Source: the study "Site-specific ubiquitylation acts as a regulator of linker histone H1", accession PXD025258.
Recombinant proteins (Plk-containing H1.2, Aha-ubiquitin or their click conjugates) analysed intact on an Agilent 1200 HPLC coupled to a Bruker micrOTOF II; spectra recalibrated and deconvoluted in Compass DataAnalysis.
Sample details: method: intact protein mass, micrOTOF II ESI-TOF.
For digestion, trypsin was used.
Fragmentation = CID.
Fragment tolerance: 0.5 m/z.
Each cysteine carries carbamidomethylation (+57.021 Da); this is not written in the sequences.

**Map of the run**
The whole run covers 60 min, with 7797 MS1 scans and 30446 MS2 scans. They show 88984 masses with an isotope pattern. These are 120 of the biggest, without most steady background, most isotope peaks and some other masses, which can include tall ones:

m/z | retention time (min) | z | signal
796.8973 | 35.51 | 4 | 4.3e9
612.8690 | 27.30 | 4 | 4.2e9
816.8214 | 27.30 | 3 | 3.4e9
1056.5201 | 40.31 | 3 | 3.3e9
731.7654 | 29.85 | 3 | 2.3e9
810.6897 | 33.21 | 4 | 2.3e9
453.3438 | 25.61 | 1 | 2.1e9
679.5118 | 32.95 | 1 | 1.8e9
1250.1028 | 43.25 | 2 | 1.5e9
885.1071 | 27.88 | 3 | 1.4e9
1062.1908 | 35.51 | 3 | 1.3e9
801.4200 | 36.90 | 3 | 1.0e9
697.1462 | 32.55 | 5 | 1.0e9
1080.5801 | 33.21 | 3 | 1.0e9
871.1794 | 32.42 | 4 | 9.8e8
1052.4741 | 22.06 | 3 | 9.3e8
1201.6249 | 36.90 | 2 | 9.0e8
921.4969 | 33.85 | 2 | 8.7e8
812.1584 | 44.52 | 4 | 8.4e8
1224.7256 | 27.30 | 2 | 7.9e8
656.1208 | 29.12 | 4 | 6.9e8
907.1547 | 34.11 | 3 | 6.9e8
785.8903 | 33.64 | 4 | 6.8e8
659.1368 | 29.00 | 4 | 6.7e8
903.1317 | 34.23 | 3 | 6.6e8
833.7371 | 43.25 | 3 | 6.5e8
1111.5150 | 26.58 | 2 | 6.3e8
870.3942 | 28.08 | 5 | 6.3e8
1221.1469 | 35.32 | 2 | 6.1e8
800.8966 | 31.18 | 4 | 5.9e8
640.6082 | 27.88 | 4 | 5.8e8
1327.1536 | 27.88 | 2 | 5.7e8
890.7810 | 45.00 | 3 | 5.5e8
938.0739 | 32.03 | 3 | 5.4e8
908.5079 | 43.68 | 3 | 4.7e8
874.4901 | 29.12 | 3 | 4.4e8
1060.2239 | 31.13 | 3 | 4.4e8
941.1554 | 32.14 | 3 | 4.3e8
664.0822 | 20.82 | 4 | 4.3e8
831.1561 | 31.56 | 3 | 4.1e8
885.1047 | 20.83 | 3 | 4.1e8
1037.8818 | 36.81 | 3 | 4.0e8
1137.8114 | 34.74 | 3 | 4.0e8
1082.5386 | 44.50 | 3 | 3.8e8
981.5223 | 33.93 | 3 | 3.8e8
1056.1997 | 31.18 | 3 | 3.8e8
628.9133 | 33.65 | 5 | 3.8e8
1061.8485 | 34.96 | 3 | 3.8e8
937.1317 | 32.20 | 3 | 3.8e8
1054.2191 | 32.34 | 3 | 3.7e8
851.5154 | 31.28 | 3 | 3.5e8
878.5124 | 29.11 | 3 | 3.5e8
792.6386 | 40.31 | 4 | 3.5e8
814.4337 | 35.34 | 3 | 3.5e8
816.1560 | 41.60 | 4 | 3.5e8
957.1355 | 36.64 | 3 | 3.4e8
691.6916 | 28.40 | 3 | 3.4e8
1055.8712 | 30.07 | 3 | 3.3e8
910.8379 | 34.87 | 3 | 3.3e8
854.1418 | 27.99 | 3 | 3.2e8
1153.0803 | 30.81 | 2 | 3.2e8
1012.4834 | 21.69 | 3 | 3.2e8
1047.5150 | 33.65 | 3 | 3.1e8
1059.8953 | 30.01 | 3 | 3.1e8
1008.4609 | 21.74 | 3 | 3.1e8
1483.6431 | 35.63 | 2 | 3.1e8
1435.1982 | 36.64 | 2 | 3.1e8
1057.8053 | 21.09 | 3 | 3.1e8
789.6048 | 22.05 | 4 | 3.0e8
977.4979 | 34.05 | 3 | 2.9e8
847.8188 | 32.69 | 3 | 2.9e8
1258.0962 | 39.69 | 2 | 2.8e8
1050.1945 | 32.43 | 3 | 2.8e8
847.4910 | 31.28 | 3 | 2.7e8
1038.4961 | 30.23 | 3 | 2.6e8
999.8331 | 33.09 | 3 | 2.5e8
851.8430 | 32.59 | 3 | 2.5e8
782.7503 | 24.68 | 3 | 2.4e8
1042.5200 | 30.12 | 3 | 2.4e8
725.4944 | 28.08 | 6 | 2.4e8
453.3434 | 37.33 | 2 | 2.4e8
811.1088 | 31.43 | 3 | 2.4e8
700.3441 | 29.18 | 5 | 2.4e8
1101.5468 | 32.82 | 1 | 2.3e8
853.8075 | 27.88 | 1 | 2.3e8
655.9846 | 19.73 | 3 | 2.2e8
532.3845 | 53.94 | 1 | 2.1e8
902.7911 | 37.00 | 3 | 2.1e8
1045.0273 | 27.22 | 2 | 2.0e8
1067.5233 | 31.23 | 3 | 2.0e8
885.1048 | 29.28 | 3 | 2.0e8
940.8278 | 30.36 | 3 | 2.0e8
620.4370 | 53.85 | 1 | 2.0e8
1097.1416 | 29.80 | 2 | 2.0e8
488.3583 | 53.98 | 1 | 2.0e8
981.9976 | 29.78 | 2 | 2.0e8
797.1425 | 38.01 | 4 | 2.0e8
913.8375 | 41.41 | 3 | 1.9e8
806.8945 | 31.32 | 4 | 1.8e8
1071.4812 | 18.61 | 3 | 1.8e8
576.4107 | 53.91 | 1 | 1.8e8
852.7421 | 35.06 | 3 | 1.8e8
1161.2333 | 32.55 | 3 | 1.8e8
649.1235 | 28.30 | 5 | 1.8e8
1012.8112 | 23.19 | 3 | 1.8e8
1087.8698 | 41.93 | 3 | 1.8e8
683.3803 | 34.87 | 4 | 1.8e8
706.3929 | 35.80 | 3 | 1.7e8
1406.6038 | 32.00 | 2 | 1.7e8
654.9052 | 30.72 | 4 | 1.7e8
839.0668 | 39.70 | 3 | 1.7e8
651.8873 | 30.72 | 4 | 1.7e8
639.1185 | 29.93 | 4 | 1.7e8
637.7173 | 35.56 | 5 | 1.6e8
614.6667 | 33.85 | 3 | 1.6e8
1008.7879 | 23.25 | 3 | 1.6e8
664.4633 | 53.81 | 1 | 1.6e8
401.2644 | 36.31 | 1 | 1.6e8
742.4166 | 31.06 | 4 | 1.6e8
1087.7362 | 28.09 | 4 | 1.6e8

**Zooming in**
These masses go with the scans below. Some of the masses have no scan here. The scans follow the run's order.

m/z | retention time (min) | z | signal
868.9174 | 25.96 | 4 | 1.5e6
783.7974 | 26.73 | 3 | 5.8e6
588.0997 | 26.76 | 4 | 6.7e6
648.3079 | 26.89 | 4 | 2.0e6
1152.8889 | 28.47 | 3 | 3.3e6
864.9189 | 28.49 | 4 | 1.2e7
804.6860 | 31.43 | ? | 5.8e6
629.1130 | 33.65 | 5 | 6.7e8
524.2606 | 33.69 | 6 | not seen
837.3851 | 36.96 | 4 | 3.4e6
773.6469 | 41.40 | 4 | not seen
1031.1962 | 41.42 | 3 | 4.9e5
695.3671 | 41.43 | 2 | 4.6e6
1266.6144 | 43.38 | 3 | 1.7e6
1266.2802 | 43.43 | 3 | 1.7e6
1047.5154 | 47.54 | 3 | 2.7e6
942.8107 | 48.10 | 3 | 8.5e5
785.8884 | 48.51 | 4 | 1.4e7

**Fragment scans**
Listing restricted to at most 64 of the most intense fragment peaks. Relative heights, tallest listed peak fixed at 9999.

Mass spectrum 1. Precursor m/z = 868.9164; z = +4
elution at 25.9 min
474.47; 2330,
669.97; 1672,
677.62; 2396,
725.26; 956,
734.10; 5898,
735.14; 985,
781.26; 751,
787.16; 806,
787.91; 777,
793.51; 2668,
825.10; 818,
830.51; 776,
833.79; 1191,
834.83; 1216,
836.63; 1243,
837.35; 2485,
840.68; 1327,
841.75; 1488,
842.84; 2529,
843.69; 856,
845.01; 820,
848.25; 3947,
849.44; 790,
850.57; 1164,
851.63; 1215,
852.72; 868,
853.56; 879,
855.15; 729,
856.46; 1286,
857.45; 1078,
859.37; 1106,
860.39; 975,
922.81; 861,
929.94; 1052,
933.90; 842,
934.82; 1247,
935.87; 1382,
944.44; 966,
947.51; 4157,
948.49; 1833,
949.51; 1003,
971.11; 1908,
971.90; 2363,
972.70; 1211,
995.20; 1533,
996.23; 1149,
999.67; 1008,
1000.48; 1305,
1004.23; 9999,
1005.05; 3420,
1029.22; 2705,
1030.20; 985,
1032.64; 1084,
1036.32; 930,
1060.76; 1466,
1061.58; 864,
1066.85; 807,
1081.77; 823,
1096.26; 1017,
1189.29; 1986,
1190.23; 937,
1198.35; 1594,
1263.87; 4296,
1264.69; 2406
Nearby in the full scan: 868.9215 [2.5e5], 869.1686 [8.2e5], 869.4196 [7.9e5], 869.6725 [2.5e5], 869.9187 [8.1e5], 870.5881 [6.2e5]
Ion assignments: y9^2 = 474.47, b11^2 = 677.62, b12^2 = 734.10, b14-H2O^2 = 830.51, y8 = 850.57, y9 = 947.51, y9 isotope = 948.49, y18^2 = 1004.23, y19^2 = 1060.76, y20^2 = 1096.26, b20^2 = 1198.35, b21^2 = 1263.87
Peptide matches:
- LDRWEPELNEAIPNDERDTTMPAAM(ox)ATTLR	90%

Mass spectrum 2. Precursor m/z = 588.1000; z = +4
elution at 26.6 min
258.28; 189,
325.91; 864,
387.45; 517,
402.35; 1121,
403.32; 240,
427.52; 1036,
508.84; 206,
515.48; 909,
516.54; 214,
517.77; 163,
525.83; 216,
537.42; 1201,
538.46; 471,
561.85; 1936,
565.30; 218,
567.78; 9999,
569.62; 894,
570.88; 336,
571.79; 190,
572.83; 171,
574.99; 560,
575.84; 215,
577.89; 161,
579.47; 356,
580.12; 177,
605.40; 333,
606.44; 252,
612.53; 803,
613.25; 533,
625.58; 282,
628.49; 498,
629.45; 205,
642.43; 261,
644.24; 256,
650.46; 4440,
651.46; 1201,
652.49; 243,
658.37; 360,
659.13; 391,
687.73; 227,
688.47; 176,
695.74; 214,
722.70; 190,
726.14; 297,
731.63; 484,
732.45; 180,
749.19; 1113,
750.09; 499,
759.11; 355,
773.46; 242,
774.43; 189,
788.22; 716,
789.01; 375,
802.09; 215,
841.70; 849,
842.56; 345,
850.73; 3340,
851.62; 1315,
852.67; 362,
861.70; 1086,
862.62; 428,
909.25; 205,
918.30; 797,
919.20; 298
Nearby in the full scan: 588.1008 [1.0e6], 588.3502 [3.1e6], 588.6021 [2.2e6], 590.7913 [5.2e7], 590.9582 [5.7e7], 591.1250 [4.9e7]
Ion assignments: b6^2 = 325.91, y3 = 402.35, y3 isotope = 403.32, y7^2 = 427.52, y4 = 515.48, y4 isotope = 516.54, b5 = 537.42, b5 isotope = 538.46, y15^3 = 567.78, b17^3 = 612.53, y5 = 628.49, y5 isotope = 629.45, b6 = 650.46, b6 isotope = 651.46, b14^2 = 749.19, y14^2 = 802.09, y15-H2O^2 = 841.70, y15^2 = 850.73, b16^2 = 861.70
Peptide matches:
- RPVALIPSSIPHEVPQILINR	99%

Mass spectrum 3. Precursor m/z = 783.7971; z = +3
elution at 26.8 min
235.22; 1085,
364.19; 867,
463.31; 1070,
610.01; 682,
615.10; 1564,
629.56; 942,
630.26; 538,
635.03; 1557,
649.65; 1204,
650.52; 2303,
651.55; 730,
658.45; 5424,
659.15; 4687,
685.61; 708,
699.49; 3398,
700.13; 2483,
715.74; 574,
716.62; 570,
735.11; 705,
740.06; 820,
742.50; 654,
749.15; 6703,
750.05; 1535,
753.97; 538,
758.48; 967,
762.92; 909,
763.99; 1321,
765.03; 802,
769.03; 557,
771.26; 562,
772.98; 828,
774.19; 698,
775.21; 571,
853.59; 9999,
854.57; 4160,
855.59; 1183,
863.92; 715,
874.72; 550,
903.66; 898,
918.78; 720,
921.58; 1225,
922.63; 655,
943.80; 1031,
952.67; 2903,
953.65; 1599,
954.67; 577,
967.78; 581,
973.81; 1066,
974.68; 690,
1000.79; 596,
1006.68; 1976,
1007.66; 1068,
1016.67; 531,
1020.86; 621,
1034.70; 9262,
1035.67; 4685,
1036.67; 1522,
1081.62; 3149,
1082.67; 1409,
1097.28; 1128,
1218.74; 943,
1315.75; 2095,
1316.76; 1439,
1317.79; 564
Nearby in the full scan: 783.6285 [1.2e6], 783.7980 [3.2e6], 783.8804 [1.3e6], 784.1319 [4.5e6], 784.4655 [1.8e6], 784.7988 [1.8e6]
Ion assignments: y10^2 = 610.01, b12^2 = 635.03, y11-H2O^2 = 649.65, b6 = 650.52, b6 isotope = 651.55, y11^2 = 658.45, b13^2 = 699.49, b14-H2O^2 = 740.06, b14^2 = 749.15, y13^2 = 758.48, y7 = 853.59, y7 isotope = 854.57, b9-H2O = 903.66, b9 = 921.58, b9 isotope = 922.63, y8 = 952.67, y8 isotope = 953.65, b10-H2O = 1016.67, b10 = 1034.70, b10 isotope = 1035.67, y9 = 1081.62, y9 isotope = 1082.67, y20^2 = 1097.28, y10 = 1218.74, y11 = 1315.75, y11 isotope = 1316.76
Peptide matches:
- RPVALIPSSIPHEVPQILINR	99%

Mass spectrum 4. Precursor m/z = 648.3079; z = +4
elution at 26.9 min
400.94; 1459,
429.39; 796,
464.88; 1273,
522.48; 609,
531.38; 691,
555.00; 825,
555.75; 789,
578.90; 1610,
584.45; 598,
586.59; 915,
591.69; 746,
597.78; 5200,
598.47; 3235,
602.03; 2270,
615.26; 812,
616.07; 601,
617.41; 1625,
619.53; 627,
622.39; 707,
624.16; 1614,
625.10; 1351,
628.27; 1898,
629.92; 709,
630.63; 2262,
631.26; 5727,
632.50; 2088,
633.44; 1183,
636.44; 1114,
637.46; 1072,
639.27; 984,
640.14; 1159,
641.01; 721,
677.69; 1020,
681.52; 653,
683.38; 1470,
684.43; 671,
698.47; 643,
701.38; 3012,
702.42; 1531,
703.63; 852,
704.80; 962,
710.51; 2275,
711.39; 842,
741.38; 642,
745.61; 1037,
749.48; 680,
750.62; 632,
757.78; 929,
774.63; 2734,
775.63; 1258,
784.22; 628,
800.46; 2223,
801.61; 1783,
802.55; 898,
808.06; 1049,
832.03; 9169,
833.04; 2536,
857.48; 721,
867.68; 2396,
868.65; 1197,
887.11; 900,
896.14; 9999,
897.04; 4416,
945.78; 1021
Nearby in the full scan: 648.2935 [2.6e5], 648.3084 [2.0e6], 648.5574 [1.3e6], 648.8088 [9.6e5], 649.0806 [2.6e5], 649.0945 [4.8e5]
Ion assignments: b7^2 = 400.94, b8^2 = 429.39, b9^2 = 464.88, b10^2 = 522.48, b11^2 = 586.59, y16^3 = 597.78, b6-H2O = 683.38, b6-H2O isotope = 684.43, b6 or b13^2 = 701.38, y12^2 = 710.51, y6 = 745.61, y13^2 = 774.63, b7 = 800.46, y14^2 = 832.03, b8 = 857.48, y15^2 = 867.68, y16^2 = 896.14, y17^2 = 945.78
Peptide matches:
- EHFTSVVGADQDDAEMLAEELRK	90%

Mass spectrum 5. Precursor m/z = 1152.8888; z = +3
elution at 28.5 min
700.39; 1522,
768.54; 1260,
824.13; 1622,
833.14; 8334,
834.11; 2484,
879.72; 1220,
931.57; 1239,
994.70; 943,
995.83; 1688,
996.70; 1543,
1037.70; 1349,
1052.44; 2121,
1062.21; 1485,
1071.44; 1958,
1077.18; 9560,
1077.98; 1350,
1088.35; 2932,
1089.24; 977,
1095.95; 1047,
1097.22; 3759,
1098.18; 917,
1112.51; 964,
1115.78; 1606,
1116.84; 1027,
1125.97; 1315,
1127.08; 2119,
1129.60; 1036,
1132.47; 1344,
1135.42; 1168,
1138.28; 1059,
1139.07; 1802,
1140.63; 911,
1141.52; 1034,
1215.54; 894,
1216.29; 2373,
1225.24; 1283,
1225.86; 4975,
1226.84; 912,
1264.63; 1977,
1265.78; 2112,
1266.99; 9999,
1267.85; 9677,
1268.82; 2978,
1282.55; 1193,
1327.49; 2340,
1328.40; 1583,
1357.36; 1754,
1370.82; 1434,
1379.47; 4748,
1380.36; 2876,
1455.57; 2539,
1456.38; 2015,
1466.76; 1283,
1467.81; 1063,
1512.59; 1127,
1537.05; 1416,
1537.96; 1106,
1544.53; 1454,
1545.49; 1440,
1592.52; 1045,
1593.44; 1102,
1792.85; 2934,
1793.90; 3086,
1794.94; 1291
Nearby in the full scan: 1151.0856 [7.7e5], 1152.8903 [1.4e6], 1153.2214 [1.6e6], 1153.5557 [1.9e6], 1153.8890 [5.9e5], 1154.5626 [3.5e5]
Compared with scan 1, this peptide measures about 15.99 Da lighter. Shifted by that mass, divided by the ion's charge: scan 1's y9 to 931.57, y18^2 to 995.83, y19^2 to 1052.44.
Ion assignments: b5 = 700.39, y15^2 = 833.14, y9 = 931.57, y18^2 = 995.83, y19^2 = 1052.44, y28^3 = 1077.18, b18^2 = 1097.22, b9-H2O = 1135.42, y12 = 1264.63, b10 = 1282.55, y13 or y25^2 = 1379.47, b12 = 1466.76, b12 isotope = 1467.81, y27^2 = 1537.05, b15 = 1792.85, b15 isotope = 1793.90
Peptide matches:
- LDRWEPELNEAIPNDERDTTMPAAMATTLR	90%

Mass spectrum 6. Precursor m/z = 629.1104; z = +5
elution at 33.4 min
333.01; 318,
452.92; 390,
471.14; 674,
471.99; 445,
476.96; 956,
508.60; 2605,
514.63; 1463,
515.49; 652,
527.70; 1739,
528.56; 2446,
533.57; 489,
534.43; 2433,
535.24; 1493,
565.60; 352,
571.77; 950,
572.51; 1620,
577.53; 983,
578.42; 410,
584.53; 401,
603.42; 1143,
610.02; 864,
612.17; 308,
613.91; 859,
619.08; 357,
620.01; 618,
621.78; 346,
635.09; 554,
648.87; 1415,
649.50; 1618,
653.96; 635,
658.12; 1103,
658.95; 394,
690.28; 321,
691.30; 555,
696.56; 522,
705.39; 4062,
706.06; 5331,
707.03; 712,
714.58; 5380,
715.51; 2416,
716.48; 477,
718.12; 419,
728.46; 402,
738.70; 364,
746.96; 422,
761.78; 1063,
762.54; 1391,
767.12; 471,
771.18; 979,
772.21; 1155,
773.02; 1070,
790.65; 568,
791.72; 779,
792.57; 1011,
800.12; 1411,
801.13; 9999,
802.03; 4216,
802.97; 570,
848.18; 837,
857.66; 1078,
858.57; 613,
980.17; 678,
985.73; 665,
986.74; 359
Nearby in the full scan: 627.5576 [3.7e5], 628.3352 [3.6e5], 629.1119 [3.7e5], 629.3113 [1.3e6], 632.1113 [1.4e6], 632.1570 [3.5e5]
Ion assignments: y13^3 = 534.43, y9^2 = 577.53, y15^3 = 610.02, b11^2 = 658.12, b12^2 or y5 = 714.58, b13^2 = 771.18, y13^2 = 801.13, y14^2 = 857.66
Peptide matches:
- EPLPHLHFDVELLGDCDVIINELCHR at M+1	15%
- EPLPHLHFDVELLGDCDVIIN(deam)ELCHR	10%

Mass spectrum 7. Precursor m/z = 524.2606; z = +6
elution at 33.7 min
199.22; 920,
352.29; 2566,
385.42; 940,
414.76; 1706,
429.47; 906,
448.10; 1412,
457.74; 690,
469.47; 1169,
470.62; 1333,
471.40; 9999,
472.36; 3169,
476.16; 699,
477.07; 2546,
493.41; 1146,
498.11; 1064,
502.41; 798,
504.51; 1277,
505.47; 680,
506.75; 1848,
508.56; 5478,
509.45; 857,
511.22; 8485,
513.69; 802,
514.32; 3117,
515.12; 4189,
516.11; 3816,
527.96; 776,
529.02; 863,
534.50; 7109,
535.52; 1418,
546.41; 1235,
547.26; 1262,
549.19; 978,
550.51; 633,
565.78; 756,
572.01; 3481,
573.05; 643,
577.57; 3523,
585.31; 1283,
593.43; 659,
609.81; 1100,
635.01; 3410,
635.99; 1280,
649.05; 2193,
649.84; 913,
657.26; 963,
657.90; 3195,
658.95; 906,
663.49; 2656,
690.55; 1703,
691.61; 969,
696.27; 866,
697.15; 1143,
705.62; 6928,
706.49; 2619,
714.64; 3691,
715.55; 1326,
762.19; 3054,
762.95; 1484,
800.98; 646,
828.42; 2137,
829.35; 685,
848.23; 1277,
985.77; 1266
Ion assignments: a2 = 199.22, y6^2 = 414.76, y7^2 = 471.40, y8^2 = 527.96, y13^3 = 534.50, a5 = 546.41, b15^3 or y14^3 = 572.01, y9^2 = 577.57, y4 = 585.31, b10^2 = 593.43, y10^2 = 635.01, b11^2 = 657.90, y5 or b12^2 = 714.64, b13-H2O^2 = 762.19, y13^2 = 800.98, y6 = 828.42, y6 isotope = 829.35, b15-H2O^2 = 848.23, b17-H2O^2 = 985.77
Peptide matches:
- EPLPHLHFDVELLGDCDVIINELCHR	99%

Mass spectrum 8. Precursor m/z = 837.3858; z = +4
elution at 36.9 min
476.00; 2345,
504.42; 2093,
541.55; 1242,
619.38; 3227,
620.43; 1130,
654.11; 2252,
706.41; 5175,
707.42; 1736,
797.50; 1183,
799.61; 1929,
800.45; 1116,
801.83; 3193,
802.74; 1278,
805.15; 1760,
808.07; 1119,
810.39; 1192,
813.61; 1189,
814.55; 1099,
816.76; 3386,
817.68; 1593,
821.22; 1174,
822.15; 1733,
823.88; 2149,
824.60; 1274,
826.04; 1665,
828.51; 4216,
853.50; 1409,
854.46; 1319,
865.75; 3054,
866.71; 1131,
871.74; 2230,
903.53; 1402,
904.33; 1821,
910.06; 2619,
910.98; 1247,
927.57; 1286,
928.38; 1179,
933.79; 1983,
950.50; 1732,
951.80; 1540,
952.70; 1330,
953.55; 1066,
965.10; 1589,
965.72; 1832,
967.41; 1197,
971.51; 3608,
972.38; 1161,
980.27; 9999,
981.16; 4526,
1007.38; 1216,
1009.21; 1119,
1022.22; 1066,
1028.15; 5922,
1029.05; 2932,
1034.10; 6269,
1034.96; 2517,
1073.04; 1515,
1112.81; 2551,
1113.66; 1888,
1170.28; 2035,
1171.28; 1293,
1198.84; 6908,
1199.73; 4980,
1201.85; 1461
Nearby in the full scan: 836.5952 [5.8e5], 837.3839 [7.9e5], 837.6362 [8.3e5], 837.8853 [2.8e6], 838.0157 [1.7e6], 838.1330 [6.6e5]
Ion assignments: y4 = 504.42, y5 = 619.38, y5 isotope = 620.43, y6 = 706.41, y6 isotope = 707.42, y15^2 = 824.60, y7 = 853.50, y8 = 950.50, y26^3 = 971.51, y9 = 1007.38, y28^3 = 1034.10, b20^2 = 1112.81, b21^2 = 1170.28, b22^2 = 1198.84
Peptide matches:
- DMGMLSWSCVVASHHPLALMDGPFSDDTLR at M+1	90%

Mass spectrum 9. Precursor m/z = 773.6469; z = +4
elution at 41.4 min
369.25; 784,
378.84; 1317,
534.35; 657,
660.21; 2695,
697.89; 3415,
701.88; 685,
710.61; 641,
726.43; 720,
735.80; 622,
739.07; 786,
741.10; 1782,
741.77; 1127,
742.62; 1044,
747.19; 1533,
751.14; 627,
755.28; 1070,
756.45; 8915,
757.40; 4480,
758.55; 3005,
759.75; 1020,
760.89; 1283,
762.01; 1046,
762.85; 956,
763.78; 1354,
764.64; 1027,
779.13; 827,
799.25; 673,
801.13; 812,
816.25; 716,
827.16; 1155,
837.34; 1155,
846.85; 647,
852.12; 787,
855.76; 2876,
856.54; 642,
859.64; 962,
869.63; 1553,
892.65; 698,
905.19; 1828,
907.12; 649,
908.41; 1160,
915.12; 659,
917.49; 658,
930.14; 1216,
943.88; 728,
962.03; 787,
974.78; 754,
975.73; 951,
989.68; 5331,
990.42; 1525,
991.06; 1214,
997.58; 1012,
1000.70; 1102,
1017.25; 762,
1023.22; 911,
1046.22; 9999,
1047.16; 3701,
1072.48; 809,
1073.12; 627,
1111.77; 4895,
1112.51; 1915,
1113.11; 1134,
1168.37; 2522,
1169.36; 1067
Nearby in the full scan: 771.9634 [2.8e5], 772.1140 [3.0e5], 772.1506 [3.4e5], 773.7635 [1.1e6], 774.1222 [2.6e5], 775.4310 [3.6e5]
Ion assignments: y6^2 = 378.84, b18^3 = 660.21, b19^3 = 697.89, y6 = 756.45, y6 isotope = 757.40, y7 = 869.63, b25^3 = 930.14, b18^2 = 989.68, y8 = 1000.70, b19^2 = 1046.22, b10 = 1072.48, b20^2 = 1111.77, b21^2 = 1168.37
Peptide matches:
- DASHYQQGQGTQLLHEIALMLPELLER at M+1	80%

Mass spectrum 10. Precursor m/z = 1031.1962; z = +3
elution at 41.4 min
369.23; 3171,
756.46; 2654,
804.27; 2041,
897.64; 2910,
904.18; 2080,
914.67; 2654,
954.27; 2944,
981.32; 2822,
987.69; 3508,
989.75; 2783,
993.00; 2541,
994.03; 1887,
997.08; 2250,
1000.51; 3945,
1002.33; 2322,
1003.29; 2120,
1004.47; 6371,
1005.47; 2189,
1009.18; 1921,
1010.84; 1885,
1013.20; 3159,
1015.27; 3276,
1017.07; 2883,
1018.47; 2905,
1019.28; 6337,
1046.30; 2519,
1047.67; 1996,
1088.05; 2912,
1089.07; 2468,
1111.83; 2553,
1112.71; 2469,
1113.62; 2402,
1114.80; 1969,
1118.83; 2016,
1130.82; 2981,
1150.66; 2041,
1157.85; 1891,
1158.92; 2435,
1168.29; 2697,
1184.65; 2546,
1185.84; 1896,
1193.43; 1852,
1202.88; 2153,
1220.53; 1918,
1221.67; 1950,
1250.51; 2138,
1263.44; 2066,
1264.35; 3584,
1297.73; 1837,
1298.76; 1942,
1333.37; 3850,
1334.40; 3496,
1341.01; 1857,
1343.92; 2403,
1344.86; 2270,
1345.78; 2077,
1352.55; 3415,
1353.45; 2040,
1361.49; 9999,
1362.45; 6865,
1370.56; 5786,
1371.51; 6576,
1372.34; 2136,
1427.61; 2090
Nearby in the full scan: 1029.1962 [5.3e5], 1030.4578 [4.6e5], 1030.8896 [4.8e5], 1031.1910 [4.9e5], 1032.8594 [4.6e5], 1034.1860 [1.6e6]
Ion assignments: y6 = 756.46, b16^2 = 897.64, b17^2 = 954.27, b18^2 = 989.75, y8 = 1000.51, b9 = 1015.27, b19^2 = 1046.30, b20^2 = 1111.83, b21^2 = 1168.29, y10 = 1184.65, y10 isotope = 1185.84, y11 = 1297.73, y23^2 = 1341.01
Peptide matches:
- DASHYQQGQGTQLLHEIALMLPELLER at M+1	90%

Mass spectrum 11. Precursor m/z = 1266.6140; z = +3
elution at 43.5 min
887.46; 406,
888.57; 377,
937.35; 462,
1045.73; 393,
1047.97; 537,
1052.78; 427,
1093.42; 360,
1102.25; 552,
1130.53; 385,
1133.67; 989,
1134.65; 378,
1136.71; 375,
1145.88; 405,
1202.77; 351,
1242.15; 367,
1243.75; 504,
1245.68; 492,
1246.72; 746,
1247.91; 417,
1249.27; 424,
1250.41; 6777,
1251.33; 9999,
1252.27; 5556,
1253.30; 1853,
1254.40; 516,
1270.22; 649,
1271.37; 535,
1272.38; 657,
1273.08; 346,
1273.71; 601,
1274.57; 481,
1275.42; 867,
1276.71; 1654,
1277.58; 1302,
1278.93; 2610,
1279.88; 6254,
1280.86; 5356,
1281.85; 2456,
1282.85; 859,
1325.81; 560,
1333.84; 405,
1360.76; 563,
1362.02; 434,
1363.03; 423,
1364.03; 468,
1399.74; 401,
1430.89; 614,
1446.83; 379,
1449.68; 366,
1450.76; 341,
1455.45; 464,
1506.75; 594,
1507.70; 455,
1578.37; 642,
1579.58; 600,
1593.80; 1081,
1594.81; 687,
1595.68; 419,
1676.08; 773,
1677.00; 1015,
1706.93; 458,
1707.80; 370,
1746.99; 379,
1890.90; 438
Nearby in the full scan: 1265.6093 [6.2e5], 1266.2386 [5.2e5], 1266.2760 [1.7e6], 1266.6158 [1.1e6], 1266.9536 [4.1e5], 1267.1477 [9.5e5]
Ion assignments: y7 = 887.46, y11 = 1245.68, y23^2 = 1246.72, b25^2 = 1276.71, y27^2 = 1430.89, y13 = 1449.68, y13 isotope = 1450.76, y14 = 1506.75, y14 isotope = 1507.70, y15 = 1593.80, y15 isotope = 1594.81, y16 = 1706.93, y16 isotope = 1707.80, b18 = 1890.90
Peptide matches:
- GRYEGIGGFPIGTQ(deam)EDVLSLISGGFDSGVSSYMLMR at M+1	85%
- GRYEGIGGFPIGTQEDVLSLISGGFDSGVSSYMLMR at M+2	5%

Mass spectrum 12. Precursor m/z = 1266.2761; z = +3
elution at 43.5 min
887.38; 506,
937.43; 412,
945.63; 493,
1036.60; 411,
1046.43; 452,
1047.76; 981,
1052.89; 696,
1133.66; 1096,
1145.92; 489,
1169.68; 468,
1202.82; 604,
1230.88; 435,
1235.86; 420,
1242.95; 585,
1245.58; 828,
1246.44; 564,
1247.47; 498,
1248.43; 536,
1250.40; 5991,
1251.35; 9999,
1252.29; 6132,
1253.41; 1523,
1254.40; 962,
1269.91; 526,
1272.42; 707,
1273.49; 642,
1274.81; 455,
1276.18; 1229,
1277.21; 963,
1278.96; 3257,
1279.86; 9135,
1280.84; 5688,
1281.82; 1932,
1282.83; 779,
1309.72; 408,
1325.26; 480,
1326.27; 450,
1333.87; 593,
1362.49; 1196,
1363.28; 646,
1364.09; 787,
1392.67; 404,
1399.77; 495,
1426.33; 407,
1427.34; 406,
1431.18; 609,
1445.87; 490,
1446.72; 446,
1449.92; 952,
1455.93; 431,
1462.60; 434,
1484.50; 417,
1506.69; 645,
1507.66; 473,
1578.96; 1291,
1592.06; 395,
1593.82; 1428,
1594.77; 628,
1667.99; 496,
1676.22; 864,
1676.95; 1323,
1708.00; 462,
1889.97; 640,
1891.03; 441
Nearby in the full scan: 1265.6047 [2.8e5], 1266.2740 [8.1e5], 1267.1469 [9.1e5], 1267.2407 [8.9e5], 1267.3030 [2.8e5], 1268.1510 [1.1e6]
Ion assignments: y7 = 887.38, y11 = 1245.58, y11 isotope = 1246.44, y12 = 1392.67, y13 = 1449.92, b29^2 = 1455.93, y14 = 1506.69, y14 isotope = 1507.66, y15 = 1593.82, y15 isotope = 1594.77
Peptide matches:
- GRYEGIGGFPIGTQ(deam)EDVLSLISGGFDSGVSSYMLMR	40%
- GRYEGIGGFPIGTQEDVLSLISGGFDSGVSSYMLMR at M+1	30%

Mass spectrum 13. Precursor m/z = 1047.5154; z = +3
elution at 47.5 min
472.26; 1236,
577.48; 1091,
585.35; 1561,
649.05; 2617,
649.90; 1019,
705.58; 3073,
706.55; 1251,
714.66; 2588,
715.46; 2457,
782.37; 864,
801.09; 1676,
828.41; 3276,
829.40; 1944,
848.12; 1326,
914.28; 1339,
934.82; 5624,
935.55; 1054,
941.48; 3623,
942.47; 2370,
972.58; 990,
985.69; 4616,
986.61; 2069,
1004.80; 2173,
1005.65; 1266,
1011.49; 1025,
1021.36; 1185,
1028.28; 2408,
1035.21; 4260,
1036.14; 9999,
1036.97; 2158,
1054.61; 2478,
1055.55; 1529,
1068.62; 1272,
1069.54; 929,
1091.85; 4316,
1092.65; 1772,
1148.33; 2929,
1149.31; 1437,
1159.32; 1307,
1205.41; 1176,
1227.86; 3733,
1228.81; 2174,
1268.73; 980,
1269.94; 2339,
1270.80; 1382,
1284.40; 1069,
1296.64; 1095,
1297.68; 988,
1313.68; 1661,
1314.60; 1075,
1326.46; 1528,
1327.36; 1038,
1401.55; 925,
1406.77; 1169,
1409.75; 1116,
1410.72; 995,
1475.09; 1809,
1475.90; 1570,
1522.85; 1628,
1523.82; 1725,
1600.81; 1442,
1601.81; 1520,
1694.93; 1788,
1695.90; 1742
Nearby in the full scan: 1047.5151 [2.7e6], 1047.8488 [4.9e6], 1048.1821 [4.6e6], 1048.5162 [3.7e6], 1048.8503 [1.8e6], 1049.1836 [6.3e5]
Same neutral mass as scan 7, in a different charge state, but 14 min later. Recurring here: that scan's y4, y6, y9^2 and y13^2.
Ion assignments: y3 = 472.26, y9^2 = 577.48, y4 = 585.35, y13^2 = 801.09, y6 = 828.41, y6 isotope = 829.40, b15-H2O^2 = 848.12, y15^2 = 914.28, y23^3 = 934.82, y7 = 941.48, y7 isotope = 942.47, b17-H2O^2 = 985.69, y25^3 = 1004.80, y17^2 = 1028.28, b18-H2O^2 = 1035.21, y8 = 1054.61, y8 isotope = 1055.55, b9-H2O = 1068.62, b9-H2O isotope = 1069.54, b19-H2O^2 = 1091.85, b20-H2O^2 = 1148.33, y19^2 = 1159.32, y20^2 = 1227.86, y10 = 1268.73, y21^2 = 1284.40, b11-H2O = 1296.64, b11-H2O isotope = 1297.68, y23^2 = 1401.55, b12-H2O = 1409.75, b12-H2O isotope = 1410.72, b13-H2O = 1522.85, b13-H2O isotope = 1523.82, y13 = 1600.81, y13 isotope = 1601.81, b15-H2O = 1694.93, b15-H2O isotope = 1695.90
Peptide matches:
- EPLPHLHFDVELLGDCDVIINELCHR	99%

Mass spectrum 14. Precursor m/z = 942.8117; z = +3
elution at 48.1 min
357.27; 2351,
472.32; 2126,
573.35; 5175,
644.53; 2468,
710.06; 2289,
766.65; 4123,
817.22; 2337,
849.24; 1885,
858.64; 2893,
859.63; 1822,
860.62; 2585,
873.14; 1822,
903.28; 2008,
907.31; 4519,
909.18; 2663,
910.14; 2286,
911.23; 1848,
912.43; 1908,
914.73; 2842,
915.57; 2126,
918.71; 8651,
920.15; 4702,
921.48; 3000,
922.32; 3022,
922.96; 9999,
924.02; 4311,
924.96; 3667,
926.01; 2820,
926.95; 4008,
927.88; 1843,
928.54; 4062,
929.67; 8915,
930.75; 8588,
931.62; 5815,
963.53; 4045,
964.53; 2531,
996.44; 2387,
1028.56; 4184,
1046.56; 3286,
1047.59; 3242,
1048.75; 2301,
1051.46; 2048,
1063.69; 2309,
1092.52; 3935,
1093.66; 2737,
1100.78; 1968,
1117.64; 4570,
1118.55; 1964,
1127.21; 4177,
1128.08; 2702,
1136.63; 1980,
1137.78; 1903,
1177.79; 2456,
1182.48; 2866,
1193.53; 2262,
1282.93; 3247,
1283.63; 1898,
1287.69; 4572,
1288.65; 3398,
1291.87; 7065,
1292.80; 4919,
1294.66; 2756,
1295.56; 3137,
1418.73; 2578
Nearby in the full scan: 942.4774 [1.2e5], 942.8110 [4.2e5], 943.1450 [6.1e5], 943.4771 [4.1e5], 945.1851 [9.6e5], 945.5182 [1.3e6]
Ion assignments: y3 = 357.27, y4 = 472.32, y5 = 573.35, y8 = 963.53, y8 isotope = 964.53, y9 = 1092.52, y9 isotope = 1093.66, y10 = 1193.53, y11 = 1294.66
Peptide matches:
- RSALQYAASVAGLMITTECMVTDLPK	90%

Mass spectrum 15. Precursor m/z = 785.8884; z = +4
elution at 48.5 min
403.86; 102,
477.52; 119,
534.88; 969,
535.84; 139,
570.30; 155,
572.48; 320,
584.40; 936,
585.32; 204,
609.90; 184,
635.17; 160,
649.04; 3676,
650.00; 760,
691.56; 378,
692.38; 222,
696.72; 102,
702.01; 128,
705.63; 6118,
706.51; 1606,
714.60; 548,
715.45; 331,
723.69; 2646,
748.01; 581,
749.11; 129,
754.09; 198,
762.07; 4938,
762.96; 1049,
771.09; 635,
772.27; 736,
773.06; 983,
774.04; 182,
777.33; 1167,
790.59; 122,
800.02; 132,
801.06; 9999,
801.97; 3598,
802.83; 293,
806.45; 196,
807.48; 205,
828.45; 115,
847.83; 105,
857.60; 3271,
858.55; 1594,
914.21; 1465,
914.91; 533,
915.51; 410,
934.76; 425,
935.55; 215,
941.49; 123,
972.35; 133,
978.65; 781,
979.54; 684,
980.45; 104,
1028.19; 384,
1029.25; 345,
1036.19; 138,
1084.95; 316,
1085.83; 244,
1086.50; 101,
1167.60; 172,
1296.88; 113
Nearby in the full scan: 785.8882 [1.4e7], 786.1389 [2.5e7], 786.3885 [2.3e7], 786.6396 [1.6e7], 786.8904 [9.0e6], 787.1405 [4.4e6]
Same neutral mass as scan 13, at another charge. The peaks in common include scan 13's y13^2, y15^2, y17^2 and y23^3.
Ion assignments: b10-H2O^2 = 584.40, b13-H2O^2 = 762.07, b13^2 = 771.09, y13^2 = 801.06, y14^2 = 857.60, y15^2 = 914.21, y23^3 = 934.76, y16^2 = 978.65, y17^2 = 1028.19
Peptide matches:
- EPLPHLHFDVELLGDCDVIINELCHR	99%

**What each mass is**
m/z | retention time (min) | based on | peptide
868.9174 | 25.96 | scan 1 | LDRWEPELNEAIPNDERDTTMPAAM(ox)ATTLR
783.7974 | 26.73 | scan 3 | RPVALIPSSIPHEVPQILINR
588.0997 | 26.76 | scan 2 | RPVALIPSSIPHEVPQILINR
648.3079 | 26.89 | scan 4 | EHFTSVVGADQDDAEMLAEELRK
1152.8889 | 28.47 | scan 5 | LDRWEPELNEAIPNDERDTTMPAAMATTLR
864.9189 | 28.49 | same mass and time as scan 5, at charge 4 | LDRWEPELNEAIPNDERDTTMPAAMATTLR
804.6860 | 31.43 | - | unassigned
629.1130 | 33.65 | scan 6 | EPLPHLHFDVELLGDCDVIINELCHR at M+1 (only a guess)
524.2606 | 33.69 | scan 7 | EPLPHLHFDVELLGDCDVIINELCHR
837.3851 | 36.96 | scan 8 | DMGMLSWSCVVASHHPLALMDGPFSDDTLR at M+1
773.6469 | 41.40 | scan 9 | DASHYQQGQGTQLLHEIALMLPELLER at M+1 (uncertain)
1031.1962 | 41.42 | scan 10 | DASHYQQGQGTQLLHEIALMLPELLER at M+1
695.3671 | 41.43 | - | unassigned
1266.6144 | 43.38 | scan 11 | GRYEGIGGFPIGTQ(deam)EDVLSLISGGFDSGVSSYMLMR at M+1
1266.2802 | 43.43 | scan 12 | GRYEGIGGFPIGTQ(deam)EDVLSLISGGFDSGVSSYMLMR (only a guess)
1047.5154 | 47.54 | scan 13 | EPLPHLHFDVELLGDCDVIINELCHR
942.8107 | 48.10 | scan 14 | RSALQYAASVAGLMITTECMVTDLPK
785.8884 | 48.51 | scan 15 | EPLPHLHFDVELLGDCDVIINELCHR